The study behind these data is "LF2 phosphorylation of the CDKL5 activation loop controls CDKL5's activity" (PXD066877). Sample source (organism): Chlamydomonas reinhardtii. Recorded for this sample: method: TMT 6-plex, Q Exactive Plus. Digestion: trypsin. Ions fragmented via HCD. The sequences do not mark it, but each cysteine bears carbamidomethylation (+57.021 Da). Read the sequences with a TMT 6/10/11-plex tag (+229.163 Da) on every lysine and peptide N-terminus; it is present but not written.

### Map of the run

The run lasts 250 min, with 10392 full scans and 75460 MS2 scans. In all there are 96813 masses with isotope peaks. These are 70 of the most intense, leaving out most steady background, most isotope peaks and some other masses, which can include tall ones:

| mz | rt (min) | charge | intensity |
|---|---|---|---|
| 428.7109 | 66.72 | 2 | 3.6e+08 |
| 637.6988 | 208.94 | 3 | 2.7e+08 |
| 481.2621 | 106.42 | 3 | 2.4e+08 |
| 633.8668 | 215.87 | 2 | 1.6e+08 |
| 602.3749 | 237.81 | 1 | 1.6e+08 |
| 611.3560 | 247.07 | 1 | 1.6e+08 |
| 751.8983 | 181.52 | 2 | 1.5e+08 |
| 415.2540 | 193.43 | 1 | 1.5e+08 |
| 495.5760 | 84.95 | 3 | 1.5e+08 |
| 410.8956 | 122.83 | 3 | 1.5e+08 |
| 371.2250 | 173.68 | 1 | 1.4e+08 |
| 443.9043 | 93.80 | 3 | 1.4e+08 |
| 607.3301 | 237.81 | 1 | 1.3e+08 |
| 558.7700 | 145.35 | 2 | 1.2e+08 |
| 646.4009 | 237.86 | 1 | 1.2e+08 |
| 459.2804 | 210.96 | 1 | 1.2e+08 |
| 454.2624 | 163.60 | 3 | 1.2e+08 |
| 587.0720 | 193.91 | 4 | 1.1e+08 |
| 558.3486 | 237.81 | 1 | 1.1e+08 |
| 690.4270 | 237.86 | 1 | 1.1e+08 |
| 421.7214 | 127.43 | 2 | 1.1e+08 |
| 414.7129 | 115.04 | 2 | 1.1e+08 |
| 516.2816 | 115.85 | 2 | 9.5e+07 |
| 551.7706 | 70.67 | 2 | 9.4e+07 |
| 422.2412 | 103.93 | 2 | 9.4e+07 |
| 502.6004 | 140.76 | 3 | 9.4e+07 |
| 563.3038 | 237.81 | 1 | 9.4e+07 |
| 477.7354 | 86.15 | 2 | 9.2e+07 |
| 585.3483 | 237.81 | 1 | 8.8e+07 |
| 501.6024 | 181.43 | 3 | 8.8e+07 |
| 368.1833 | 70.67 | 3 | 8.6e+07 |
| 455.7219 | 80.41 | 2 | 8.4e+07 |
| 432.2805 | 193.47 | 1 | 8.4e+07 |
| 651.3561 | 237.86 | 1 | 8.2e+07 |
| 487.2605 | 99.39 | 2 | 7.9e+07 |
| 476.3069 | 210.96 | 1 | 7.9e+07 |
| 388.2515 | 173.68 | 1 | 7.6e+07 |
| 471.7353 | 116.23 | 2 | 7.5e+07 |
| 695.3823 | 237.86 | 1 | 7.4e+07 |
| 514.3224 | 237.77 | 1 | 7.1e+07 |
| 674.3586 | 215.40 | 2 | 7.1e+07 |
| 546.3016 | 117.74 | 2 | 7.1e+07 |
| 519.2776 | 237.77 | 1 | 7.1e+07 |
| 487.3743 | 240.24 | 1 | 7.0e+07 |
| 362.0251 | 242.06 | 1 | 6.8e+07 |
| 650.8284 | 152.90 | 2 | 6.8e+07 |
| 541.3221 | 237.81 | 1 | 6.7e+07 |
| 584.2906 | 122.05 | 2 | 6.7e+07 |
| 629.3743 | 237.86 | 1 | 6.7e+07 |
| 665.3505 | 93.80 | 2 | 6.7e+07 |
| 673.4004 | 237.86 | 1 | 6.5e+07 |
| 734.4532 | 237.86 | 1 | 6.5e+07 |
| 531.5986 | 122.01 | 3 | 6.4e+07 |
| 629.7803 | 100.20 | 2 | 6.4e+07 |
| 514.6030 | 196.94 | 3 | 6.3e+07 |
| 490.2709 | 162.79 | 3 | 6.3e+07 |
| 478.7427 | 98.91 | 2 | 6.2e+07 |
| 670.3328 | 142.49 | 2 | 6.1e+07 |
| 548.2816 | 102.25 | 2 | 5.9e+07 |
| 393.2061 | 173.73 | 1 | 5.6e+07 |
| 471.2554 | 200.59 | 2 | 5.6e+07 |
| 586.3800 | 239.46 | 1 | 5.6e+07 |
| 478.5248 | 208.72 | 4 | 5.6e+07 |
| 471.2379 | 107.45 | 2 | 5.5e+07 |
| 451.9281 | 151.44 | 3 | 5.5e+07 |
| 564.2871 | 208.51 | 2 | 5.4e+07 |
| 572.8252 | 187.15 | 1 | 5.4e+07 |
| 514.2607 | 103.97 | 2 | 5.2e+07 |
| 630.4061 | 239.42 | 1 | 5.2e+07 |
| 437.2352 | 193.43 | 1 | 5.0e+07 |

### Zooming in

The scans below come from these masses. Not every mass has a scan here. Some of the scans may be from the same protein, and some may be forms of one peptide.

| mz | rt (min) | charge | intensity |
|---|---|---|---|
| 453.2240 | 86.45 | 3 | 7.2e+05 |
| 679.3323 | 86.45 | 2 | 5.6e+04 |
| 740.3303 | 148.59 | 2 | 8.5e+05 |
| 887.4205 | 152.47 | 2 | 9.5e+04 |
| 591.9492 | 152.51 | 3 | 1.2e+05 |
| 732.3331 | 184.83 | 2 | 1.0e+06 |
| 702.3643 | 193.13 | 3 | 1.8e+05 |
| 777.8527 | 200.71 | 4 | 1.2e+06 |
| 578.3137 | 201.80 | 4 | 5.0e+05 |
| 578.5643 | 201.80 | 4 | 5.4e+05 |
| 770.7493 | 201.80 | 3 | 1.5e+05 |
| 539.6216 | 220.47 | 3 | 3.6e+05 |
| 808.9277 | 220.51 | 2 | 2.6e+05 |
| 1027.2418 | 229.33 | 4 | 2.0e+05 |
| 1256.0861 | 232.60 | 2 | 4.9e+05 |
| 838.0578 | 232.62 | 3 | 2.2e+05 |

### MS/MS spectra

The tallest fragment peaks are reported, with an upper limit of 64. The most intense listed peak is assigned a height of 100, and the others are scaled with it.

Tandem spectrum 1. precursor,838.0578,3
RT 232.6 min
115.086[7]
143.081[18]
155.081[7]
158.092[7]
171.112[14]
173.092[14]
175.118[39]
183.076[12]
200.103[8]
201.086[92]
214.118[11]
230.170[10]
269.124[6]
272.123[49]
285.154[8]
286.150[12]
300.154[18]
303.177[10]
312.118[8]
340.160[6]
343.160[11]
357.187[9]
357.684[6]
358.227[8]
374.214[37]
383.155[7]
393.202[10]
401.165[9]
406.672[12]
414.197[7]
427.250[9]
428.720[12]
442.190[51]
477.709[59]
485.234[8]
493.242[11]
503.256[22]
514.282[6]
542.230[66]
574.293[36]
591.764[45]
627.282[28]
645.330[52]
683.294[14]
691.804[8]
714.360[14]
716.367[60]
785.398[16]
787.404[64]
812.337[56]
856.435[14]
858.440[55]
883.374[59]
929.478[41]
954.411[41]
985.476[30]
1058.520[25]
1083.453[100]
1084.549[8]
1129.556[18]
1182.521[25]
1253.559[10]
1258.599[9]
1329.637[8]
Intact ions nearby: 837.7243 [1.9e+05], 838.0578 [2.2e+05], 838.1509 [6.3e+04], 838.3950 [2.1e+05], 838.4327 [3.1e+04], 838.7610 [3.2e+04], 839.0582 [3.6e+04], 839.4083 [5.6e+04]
Suggested sequence: QS(+79.97)SAEAAEVAEAEAAAAAAEAQR via the M+1 peak
Match confidence: moderate, 75%
Other contenders: QSS(+79.97)AEAAEVAEAEAAAAAAEAQR via the M+1 peak - very weak, 25%
Same sequence; the site is what is uncertain.
Peak annotations for the first candidate: 175.118 (y_1); 303.177 (y_2); 374.214 (y_3); 503.256 (y_4); 574.293 (y_5); 645.330 (y_6); 716.367 (y_7); 787.404 (y_8); 858.440 (y_9); 929.478 (y_10); 1058.520 (y_11); 1129.556 (y_12); 1258.599 (y_13); 1329.637 (y_14); 358.227 (b_1); 683.294 (b_4); 812.337 (b_5); 883.374 (b_6); 954.411 (b_7); 1083.453 (b_8); 1182.521 (b_9); 1253.559 (b_10); 158.092 (y_1-NH3); 286.150 (y_2-NH3); 357.187 (y_3-NH3); 427.250 (b_2-H3PO4); 514.282 (b_3-H3PO4); 714.360 (b_5-H3PO4); 785.398 (b_6-H3PO4); 856.435 (b_7-H3PO4); 985.476 (b_8-H3PO4); 1084.549 (b_9-H3PO4); 115.086 (internal-AA-CO); 143.081 (internal-AA); 171.112 (internal-VA); 173.092 (internal-AE-CO); 183.076 (internal-AE-H2O); 200.103 (internal-AQ); 201.086 (internal-AE); 214.118 (internal-AAA); 272.123 (internal-AEA); 285.154 (internal-AAAA); 300.154 (internal-AEV); 343.160 (internal-AEAA); 401.165 (internal-EAAE); 230.170 (cleaved tag)

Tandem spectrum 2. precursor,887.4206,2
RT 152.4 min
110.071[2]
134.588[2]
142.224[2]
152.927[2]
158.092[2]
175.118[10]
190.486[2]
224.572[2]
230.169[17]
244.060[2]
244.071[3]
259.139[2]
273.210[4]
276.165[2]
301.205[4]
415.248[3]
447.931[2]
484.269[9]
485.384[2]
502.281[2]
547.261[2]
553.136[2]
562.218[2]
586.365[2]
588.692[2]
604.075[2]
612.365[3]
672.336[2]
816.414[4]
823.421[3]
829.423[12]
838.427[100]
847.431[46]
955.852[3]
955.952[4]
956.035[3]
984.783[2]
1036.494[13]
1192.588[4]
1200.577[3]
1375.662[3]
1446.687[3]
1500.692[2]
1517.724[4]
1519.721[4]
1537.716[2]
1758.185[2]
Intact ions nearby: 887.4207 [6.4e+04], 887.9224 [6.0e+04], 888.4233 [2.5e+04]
Suggested sequence: AGGS(+79.97)GVGGGSGSSAVTTR
Match confidence: strong, 85%
Other contenders: another sequence or form - very weak, 15%
Peak annotations: 175.118 (y_1); 276.165 (y_2); 1036.494 (y_12); 1192.588 (y_14); 301.205 (b_1); 415.248 (b_3); 158.092 (y_1-NH3); 259.139 (y_2-NH3); 484.269 (b_4-H3PO4); 1200.577 (b_14-H3PO4); 273.210 (a_1); 838.427 (prec-H3PO4++); 230.169 (cleaved tag)

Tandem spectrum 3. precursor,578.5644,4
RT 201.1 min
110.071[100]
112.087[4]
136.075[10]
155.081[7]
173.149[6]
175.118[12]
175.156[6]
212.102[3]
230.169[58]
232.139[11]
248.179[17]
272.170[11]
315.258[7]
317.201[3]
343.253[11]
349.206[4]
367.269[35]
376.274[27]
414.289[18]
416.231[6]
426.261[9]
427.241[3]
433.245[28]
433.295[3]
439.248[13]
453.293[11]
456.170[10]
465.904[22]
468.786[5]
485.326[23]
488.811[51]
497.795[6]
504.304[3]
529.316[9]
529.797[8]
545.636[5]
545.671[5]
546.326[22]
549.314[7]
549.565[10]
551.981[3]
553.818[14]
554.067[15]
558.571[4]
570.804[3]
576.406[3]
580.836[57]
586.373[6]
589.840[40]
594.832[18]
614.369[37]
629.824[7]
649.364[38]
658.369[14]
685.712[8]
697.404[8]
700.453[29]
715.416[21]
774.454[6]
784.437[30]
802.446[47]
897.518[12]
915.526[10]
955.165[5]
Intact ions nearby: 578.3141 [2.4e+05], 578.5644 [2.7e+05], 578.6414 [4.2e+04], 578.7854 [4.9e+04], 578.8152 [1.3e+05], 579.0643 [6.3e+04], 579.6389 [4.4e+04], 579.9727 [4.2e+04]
Suggested sequence: LAAETSIHS(+79.97)DAGDKK via the M+1 peak
Match confidence: very strong, 99%
Other contenders: -
Peak annotations: 376.274 (y_1); 367.269 (y_2++); 453.293 (y_4++); 488.811 (y_5++); 546.326 (y_6++); 629.824 (y_7++); 465.904 (y_8+++); 343.253 (b_1); 414.289 (b_2); 485.326 (b_3); 614.369 (b_4); 715.416 (b_5); 802.446 (b_6); 915.526 (b_7); 580.836 (y_7-H3PO4++); 649.364 (y_8-H3PO4++); 697.404 (b_5-H2O); 784.437 (b_6-H2O); 897.518 (b_7-H2O); 315.258 (a_1); 586.373 (a_4); 774.454 (a_6); 553.818 (prec-H3PO4++++); 110.071 (immonium H); 230.169 (cleaved tag); 554.067 (prec-H3PO4++++ iso1)

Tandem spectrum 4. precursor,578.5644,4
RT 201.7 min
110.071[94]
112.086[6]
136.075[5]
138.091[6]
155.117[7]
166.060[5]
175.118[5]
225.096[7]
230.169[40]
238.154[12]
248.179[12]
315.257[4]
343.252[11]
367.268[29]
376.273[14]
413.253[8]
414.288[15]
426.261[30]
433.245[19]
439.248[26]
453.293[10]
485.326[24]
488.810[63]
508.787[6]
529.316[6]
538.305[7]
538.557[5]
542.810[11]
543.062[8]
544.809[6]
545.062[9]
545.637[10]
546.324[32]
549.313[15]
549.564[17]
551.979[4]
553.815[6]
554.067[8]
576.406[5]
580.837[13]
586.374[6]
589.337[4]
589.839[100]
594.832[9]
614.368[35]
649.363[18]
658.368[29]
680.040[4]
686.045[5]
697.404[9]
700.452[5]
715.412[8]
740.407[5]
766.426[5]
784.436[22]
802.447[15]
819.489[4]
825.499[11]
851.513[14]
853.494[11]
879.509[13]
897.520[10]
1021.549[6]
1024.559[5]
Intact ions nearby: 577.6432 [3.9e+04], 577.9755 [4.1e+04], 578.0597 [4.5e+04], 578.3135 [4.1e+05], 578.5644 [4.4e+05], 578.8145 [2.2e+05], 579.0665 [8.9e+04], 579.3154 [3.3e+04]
Suggested sequence: LAAETSIHS(+79.97)DAGDKK via the M+1 peak
Match confidence: strong, 85%
Other contenders: LAAETS(+79.97)IHSDAGDKK via the M+1 peak - very weak, 10%
Same sequence; the site is what is uncertain.
Peak annotations for the first candidate: 376.273 (y_1); 367.268 (y_2++); 453.293 (y_4++); 488.810 (y_5++); 546.324 (y_6++); 343.252 (b_1); 414.288 (b_2); 485.326 (b_3); 614.368 (b_4); 715.412 (b_5); 802.447 (b_6); 580.837 (y_7-H3PO4++); 649.363 (y_8-H3PO4++); 697.404 (b_5-H2O); 784.436 (b_6-H2O); 897.520 (b_7-H2O); 315.257 (a_1); 586.374 (a_4); 553.815 (prec-H3PO4++++); 110.071 (immonium H); 230.169 (cleaved tag); 554.067 (prec-H3PO4++++ iso1)

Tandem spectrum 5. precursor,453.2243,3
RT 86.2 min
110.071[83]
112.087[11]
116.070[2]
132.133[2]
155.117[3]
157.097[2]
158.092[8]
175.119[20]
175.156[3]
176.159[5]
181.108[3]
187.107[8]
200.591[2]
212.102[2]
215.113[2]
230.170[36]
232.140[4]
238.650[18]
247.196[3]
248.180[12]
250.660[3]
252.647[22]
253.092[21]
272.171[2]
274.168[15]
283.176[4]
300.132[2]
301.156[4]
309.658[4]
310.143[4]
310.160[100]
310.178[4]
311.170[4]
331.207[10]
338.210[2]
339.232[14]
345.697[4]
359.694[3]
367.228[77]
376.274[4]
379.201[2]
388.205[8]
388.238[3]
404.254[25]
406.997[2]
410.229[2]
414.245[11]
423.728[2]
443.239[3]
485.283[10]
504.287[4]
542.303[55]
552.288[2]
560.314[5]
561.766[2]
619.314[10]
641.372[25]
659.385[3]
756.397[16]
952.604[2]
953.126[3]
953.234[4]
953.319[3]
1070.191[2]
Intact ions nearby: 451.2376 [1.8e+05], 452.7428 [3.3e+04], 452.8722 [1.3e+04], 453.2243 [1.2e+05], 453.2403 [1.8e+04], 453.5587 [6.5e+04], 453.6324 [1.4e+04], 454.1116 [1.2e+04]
Suggested sequence: HHDVGAT(+79.97)VGR
Match confidence: very strong, 99%
Other contenders: -
Peak annotations: 175.119 (y_1); 232.140 (y_2); 331.207 (y_3); 367.228 (b_1); 504.287 (b_2); 252.647 (b_2++); 619.314 (b_3); 310.160 (b_3++); 359.694 (b_4++); 388.205 (b_5++); 423.728 (b_6++); 158.092 (y_1-NH3); 215.113 (y_2-NH3); 414.245 (y_4-H3PO4); 485.283 (y_5-H3PO4); 542.303 (y_6-H3PO4); 641.372 (y_7-H3PO4); 756.397 (y_8-H3PO4); 301.156 (b_3-H2O++); 379.201 (b_5-H2O++); 339.232 (a_1); 157.097 (internal-VG); 253.092 (internal-HD); 110.071 (immonium H); 112.087 (immonium R-NH3); 230.170 (cleaved tag)

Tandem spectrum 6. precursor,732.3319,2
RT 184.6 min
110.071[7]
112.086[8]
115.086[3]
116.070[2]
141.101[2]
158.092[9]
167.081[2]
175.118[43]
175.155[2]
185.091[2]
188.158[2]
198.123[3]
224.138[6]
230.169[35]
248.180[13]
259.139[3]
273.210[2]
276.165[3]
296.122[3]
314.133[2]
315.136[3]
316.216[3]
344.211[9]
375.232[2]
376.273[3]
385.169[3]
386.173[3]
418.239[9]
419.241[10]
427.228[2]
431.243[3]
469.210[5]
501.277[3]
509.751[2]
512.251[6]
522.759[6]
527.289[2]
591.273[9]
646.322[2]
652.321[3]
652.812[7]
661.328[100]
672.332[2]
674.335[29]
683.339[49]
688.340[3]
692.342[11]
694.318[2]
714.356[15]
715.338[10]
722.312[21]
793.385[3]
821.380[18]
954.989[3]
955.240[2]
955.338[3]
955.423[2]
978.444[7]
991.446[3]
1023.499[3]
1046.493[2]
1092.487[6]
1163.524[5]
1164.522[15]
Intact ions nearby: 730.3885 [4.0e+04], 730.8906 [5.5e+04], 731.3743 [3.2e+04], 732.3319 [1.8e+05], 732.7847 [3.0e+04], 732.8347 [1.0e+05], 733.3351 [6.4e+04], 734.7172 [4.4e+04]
Suggested sequence: NSCMVTS(+79.97)VTR
Match confidence: moderate, 70%
Other contenders: NSCMVT(+79.97)SVTR - very weak, 30%
Same sequence; the site is what is uncertain.
Peak annotations for the first candidate: 175.118 (y_1); 276.165 (y_2); 375.232 (y_3); 344.211 (b_1); 431.243 (b_2); 591.273 (b_3); 722.312 (b_4); 821.380 (b_5); 158.092 (y_1-NH3); 259.139 (y_2-NH3); 991.446 (b_7-H3PO4); 316.216 (a_1); 694.318 (a_4); 793.385 (a_5); 683.339 (prec-H3PO4++); 112.086 (immonium R-NH3); 230.169 (cleaved tag)

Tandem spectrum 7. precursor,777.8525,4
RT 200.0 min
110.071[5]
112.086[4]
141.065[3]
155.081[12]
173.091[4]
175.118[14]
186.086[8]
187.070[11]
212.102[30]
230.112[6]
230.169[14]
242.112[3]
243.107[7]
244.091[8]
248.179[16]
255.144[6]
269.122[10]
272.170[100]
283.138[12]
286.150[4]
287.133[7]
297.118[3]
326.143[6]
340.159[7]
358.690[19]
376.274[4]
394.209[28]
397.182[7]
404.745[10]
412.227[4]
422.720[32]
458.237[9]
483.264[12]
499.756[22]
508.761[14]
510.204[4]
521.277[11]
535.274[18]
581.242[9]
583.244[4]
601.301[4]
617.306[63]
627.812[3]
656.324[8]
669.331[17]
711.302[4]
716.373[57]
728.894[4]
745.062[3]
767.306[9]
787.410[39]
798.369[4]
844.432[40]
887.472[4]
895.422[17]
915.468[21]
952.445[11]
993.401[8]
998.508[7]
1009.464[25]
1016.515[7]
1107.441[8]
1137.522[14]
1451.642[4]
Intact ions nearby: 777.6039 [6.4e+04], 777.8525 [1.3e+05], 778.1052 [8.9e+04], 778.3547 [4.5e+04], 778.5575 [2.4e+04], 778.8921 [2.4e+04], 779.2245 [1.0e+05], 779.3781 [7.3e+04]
Suggested sequence: no reliable match

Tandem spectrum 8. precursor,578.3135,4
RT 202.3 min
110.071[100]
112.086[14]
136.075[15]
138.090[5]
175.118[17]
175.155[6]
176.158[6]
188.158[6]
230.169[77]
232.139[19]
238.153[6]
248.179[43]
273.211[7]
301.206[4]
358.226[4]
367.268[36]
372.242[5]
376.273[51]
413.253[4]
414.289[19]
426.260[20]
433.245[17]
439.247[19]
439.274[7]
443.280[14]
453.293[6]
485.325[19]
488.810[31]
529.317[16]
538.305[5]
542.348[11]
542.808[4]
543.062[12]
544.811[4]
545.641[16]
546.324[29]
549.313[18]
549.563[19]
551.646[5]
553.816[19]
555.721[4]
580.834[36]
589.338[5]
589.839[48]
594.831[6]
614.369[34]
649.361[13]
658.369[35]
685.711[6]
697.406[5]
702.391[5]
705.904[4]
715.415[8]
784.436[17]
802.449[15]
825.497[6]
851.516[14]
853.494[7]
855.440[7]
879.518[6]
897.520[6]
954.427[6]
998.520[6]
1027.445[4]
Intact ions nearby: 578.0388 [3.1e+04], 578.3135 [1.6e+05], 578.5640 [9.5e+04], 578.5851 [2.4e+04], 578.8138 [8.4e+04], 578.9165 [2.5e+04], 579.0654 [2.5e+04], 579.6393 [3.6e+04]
Suggested sequence: LAAETSIHS(+79.97)DAGDKK
Match confidence: strong, 95%
Other contenders: -
Peak annotations: 376.273 (y_1); 367.268 (y_2++); 453.293 (y_4++); 488.810 (y_5++); 546.324 (y_6++); 414.289 (b_2); 485.325 (b_3); 614.369 (b_4); 715.415 (b_5); 802.449 (b_6); 580.834 (y_7-H3PO4++); 649.361 (y_8-H3PO4++); 705.904 (y_9-H3PO4++); 697.406 (b_5-H2O); 784.436 (b_6-H2O); 897.520 (b_7-H2O); 553.816 (prec-H3PO4++++); 110.071 (immonium H); 230.169 (cleaved tag)

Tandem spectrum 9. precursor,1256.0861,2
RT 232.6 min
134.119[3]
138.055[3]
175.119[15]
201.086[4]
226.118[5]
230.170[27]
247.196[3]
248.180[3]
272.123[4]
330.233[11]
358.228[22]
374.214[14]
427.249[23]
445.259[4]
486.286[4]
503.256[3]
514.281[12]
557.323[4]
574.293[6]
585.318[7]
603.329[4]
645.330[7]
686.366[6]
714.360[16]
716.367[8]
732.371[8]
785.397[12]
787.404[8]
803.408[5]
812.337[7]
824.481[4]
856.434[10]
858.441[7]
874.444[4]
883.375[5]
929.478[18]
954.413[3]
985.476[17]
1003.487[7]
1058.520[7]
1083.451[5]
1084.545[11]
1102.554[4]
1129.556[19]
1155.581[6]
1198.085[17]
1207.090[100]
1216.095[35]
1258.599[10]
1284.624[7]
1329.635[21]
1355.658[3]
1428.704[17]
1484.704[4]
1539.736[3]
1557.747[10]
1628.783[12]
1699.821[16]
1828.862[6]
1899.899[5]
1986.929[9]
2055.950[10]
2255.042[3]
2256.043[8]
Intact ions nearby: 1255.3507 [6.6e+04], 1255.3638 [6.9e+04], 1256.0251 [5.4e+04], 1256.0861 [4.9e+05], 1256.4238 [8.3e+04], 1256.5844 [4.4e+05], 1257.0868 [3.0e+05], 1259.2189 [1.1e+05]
Suggested sequence: QSS(+79.97)AEAAEVAEAEAAAAAAEAQR
Match confidence: weak, 55%
Other contenders: QS(+79.97)SAEAAEVAEAEAAAAAAEAQR - weak, 40%
Same sequence; the site is what is uncertain.
Peak annotations for the first candidate: 175.119 (y_1); 374.214 (y_3); 503.256 (y_4); 574.293 (y_5); 645.330 (y_6); 716.367 (y_7); 787.404 (y_8); 858.441 (y_9); 929.478 (y_10); 1058.520 (y_11); 1129.556 (y_12); 1258.599 (y_13); 1329.635 (y_14); 1428.704 (y_15); 1557.747 (y_16); 1628.783 (y_17); 1699.821 (y_18); 1828.862 (y_19); 1899.899 (y_20); 358.228 (b_1); 445.259 (b_2); 812.337 (b_5); 883.375 (b_6); 954.413 (b_7); 1083.451 (b_8); 1539.736 (y_16-H2O); 2055.950 (y_22-H3PO4); 427.249 (b_2-H2O); 514.281 (b_3-H3PO4); 585.318 (b_4-H3PO4); 714.360 (b_5-H3PO4); 785.397 (b_6-H3PO4); 856.434 (b_7-H3PO4); 985.476 (b_8-H3PO4); 1084.545 (b_9-H3PO4); 1155.581 (b_10-H3PO4); 1284.624 (b_11-H3PO4); 1355.658 (b_12-H3PO4); 1484.704 (b_13-H3PO4); 330.233 (a_1); 1207.090 (prec-H3PO4++); 201.086 (internal-AE); 272.123 (internal-AEA); 230.170 (cleaved tag)

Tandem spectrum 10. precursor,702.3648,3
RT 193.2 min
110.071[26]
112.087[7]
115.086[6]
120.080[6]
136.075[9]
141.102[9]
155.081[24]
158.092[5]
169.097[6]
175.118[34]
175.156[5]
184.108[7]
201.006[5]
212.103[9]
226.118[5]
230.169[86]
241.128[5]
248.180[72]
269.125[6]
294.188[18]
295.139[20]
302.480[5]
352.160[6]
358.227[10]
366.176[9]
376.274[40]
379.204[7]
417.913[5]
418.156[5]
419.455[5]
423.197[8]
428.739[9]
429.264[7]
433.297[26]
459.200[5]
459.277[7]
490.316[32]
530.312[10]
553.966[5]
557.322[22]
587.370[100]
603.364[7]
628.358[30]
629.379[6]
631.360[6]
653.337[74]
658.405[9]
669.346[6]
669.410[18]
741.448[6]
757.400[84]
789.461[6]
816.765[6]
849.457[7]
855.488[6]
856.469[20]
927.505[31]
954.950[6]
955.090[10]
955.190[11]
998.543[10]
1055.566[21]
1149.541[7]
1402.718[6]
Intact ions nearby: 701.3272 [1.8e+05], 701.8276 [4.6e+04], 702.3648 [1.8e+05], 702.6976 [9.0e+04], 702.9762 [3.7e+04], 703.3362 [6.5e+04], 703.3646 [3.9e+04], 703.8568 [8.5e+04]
Suggested sequence: QAQAEVAAGPGGT(+79.97)APGGK
Match confidence: very strong, 99%
Other contenders: -
Peak annotations: 376.274 (y_1); 433.297 (y_2); 490.316 (y_3); 587.370 (y_4); 294.188 (y_4++); 658.405 (y_5); 358.227 (b_1); 429.264 (b_2); 557.322 (b_3); 628.358 (b_4); 757.400 (b_5); 856.469 (b_6); 927.505 (b_7); 998.543 (b_8); 1055.566 (b_9); 741.448 (y_6-H3PO4); 855.488 (y_8-H3PO4); 141.102 (internal-AP-CO); 155.081 (internal-GP); 169.097 (internal-AP); 212.103 (internal-GPG); 226.118 (internal-AGP); 269.125 (internal-GPGG); 230.169 (cleaved tag)

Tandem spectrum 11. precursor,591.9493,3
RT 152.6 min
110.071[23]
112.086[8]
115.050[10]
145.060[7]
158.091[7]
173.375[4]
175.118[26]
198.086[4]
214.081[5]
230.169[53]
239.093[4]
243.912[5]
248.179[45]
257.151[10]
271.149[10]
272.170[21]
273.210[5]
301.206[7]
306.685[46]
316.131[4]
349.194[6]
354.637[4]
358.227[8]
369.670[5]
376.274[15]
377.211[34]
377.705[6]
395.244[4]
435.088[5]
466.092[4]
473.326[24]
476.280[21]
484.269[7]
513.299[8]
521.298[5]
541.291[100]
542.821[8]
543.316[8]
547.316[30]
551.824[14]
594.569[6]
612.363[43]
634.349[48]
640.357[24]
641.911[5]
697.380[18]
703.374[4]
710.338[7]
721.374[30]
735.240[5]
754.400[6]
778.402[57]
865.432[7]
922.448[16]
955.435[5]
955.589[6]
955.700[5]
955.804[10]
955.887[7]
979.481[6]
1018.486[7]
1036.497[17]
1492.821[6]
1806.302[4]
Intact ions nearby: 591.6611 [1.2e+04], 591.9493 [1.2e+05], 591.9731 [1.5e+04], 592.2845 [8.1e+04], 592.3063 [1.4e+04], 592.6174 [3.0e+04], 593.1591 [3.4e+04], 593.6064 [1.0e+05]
The same neutral mass as scan 2, at another charge and at about the same time. Shared peaks include scan 2's b_1, y_1 and y_12.
Suggested sequence: AGGS(+79.97)GVGGGSGSSAVTTR
Match confidence: very strong, 99%
Other contenders: -
Peak annotations: 175.118 (y_1); 377.211 (y_3); 476.280 (y_4); 547.316 (y_5); 634.349 (y_6); 721.374 (y_7); 778.402 (y_8); 865.432 (y_9); 922.448 (y_10); 979.481 (y_11); 1036.497 (y_12); 301.206 (b_1); 358.227 (b_2); 158.091 (y_1-NH3); 703.374 (y_7-H2O); 1018.486 (y_12-H2O); 484.269 (b_4-H3PO4); 541.291 (b_5-H3PO4); 640.357 (b_6-H3PO4); 697.380 (b_7-H3PO4); 754.400 (b_8-H3PO4); 273.210 (a_1); 115.050 (internal-GG); 145.060 (internal-GS); 112.086 (immonium R-NH3); 230.169 (cleaved tag)

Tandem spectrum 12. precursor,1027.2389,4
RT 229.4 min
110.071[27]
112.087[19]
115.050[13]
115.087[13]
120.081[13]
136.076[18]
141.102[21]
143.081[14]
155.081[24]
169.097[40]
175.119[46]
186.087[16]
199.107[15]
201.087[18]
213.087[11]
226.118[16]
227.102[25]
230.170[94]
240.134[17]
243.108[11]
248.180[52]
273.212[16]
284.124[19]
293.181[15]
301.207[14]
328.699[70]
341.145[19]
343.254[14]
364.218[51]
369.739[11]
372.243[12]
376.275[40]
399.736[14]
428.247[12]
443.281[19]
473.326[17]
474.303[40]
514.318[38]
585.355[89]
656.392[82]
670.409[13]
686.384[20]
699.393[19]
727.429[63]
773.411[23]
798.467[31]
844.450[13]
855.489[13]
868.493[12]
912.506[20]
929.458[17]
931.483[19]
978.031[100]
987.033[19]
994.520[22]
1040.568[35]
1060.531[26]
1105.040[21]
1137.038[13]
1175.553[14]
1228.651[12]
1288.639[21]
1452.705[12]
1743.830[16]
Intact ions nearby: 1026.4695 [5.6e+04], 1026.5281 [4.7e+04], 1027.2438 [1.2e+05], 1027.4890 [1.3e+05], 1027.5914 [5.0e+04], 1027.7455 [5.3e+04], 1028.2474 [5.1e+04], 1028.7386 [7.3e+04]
Suggested sequence: AAAAAAAAGGQPGEGIAT(+79.97)SPRPN(+0.98)GVTM(+15.99)DLDESASPDVSLR via the M+1 peak
Match confidence: moderate, 80%
Other contenders: AAAAAAAAGGQPGEGIATS(+79.97)PRPNGVTM(+15.99)DLDESASPDVSLR via the M+2 peak - very weak, 10%; another sequence or form - very weak, 10%
Peak annotations for the first candidate: 175.119 (y_1); 474.303 (y_4); 686.384 (y_6); 773.411 (y_7); 844.450 (y_8); 931.483 (y_9); 1060.531 (y_10); 1175.553 (y_11); 1288.639 (y_12); 1137.038 (y_21++); 301.207 (b_1); 372.243 (b_2); 443.281 (b_3); 514.318 (b_4); 585.355 (b_5); 656.392 (b_6); 727.429 (b_7); 798.467 (b_8); 855.489 (b_9); 912.506 (b_10); 1040.568 (b_11); 1743.830 (y_17-CH4SO); 1105.040 (y_21-CH4SO++); 994.520 (b_21-H3PO4++); 273.212 (a_1); 115.050 (internal-GG); 115.087 (internal-AA-CO); 143.081 (internal-AA); 155.081 (internal-PG); 186.087 (internal-GQ); 213.087 (internal-PN(+0.98)); 226.118 (internal-QP); 243.108 (internal-GGQ); 284.124 (internal-PGE); 341.145 (internal-PGEG); 112.087 (immonium R-NH3); 230.170 (cleaved tag)

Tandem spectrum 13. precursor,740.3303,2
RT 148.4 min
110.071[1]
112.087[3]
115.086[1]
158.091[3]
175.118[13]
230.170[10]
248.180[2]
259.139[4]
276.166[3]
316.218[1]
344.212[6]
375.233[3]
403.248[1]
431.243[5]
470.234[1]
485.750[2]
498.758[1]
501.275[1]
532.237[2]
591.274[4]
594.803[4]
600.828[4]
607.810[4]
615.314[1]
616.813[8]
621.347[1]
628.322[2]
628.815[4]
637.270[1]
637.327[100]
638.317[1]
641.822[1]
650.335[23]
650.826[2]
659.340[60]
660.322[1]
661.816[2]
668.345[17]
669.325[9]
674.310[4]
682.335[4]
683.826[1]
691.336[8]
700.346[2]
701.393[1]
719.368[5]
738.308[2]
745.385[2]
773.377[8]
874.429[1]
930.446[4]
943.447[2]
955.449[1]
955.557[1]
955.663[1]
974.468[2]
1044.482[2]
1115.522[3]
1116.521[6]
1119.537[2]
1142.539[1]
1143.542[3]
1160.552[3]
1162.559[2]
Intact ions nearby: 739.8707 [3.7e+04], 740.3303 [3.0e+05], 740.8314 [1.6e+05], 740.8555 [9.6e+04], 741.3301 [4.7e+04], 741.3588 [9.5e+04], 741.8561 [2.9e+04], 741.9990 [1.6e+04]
Suggested sequence: NSCM(+15.99)VT(+79.97)SVTR
Match confidence: weak, 50%
Other contenders: NSCM(+15.99)VTS(+79.97)VTR - weak, 40%
Same sequence; the site is what is uncertain.
Peak annotations for the first candidate: 175.118 (y_1); 276.166 (y_2); 375.233 (y_3); 344.212 (b_1); 431.243 (b_2); 591.274 (b_3); 738.308 (b_4); 158.091 (y_1-NH3); 259.139 (y_2-NH3); 674.310 (b_4-CH4SO); 773.377 (b_5-CH4SO); 316.218 (a_1); 403.248 (a_2); 691.336 (prec-H3PO4++); 112.087 (immonium R-NH3); 230.170 (cleaved tag)

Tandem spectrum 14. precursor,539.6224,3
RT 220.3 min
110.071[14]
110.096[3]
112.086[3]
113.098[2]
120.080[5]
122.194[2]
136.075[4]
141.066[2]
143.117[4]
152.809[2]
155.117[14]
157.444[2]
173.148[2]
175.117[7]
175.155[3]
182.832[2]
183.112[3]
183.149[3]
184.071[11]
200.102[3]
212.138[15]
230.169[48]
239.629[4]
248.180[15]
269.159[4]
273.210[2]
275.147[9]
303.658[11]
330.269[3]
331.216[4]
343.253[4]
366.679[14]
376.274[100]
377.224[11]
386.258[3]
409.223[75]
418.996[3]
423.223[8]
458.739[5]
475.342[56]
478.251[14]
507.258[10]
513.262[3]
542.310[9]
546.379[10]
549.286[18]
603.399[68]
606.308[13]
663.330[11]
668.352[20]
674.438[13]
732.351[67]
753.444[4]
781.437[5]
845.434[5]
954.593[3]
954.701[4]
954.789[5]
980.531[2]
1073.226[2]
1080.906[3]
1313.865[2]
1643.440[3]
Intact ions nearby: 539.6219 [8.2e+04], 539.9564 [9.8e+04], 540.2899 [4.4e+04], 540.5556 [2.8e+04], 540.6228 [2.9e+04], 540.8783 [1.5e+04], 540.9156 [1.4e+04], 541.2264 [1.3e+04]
Suggested sequence: TM(+15.99)AGGS(+79.97)LAGAVK
Match confidence: very strong, 99%
Other contenders: -
Peak annotations: 376.274 (y_1); 475.342 (y_2); 546.379 (y_3); 603.399 (y_4); 674.438 (y_5); 331.216 (b_1); 478.251 (b_2); 549.286 (b_3); 606.308 (b_4); 663.330 (b_5); 542.310 (b_4-CH4SO); 732.351 (b_6-H3PO4); 845.434 (b_7-H3PO4); 200.102 (internal-AGA); 230.169 (cleaved tag)

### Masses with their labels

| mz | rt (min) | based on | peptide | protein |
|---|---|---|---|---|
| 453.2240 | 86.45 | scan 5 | HHDVGAT(+79.97)VGR | Uncharacterized protein (A8JHR6) |
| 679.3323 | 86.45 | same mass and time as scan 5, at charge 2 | HHDVGAT(+79.97)VGR | Uncharacterized protein (A8JHR6) |
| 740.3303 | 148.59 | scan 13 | NSCM(+15.99)VT(+79.97)SVTR (site uncertain) | Uncharacterized protein (A8JHR6) |
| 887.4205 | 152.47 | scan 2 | AGGS(+79.97)GVGGGSGSSAVTTR | Cyclic nucleotide-binding domain-containing protein (A0A2K3E228) |
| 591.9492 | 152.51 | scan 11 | AGGS(+79.97)GVGGGSGSSAVTTR | Cyclic nucleotide-binding domain-containing protein (A0A2K3E228) |
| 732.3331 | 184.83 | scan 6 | NSCMVTS(+79.97)VTR (site uncertain) | Uncharacterized protein (A8JHR6) |
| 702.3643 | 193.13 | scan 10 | QAQAEVAAGPGGT(+79.97)APGGK | adenylate kinase (A8HYW3) |
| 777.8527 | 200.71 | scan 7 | unknown | - |
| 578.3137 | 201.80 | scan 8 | LAAETSIHS(+79.97)DAGDKK | adenylate kinase (A8HYW3) |
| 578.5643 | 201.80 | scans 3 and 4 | LAAETSIHS(+79.97)DAGDKK via the M+1 peak | adenylate kinase (A8HYW3) |
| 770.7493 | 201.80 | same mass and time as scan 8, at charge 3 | LAAETSIHS(+79.97)DAGDKK | adenylate kinase (A8HYW3) |
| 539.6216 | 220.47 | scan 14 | TM(+15.99)AGGS(+79.97)LAGAVK | Uncharacterized protein (A8JHR6) |
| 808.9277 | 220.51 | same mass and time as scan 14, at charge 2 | TM(+15.99)AGGS(+79.97)LAGAVK | Uncharacterized protein (A8JHR6) |
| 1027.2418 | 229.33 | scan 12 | AAAAAAAAGGQPGEGIAT(+79.97)SPRPN(+0.98)GVTM(+15.99)DLDESASPDVSLR via the M+1 peak (modification uncertain) | adenylate kinase (A8HYW3) |
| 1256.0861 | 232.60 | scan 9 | QSS(+79.97)AEAAEVAEAEAAAAAAEAQR (site uncertain) | adenylate kinase (A8HYW3) |
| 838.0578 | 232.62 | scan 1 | QS(+79.97)SAEAAEVAEAEAAAAAAEAQR via the M+1 peak (site uncertain) | adenylate kinase (A8HYW3) |

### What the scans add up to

- Scans 1, 3, 4, 8, 9, 10 and 12: 4 peptides of adenylate kinase (CHLRE_06g249900v5, A8HYW3). These scans cover residues 612-629, 813-827, 928-967 and 1087-1109 of its 1264 residues.
- Scans 5, 6, 13 and 14: 3 peptides of Uncharacterized protein (CHLRE_12g485000v5, A8JHR6). These scans cover residues 320-331, 367-376 and 452-461 of its 471 residues.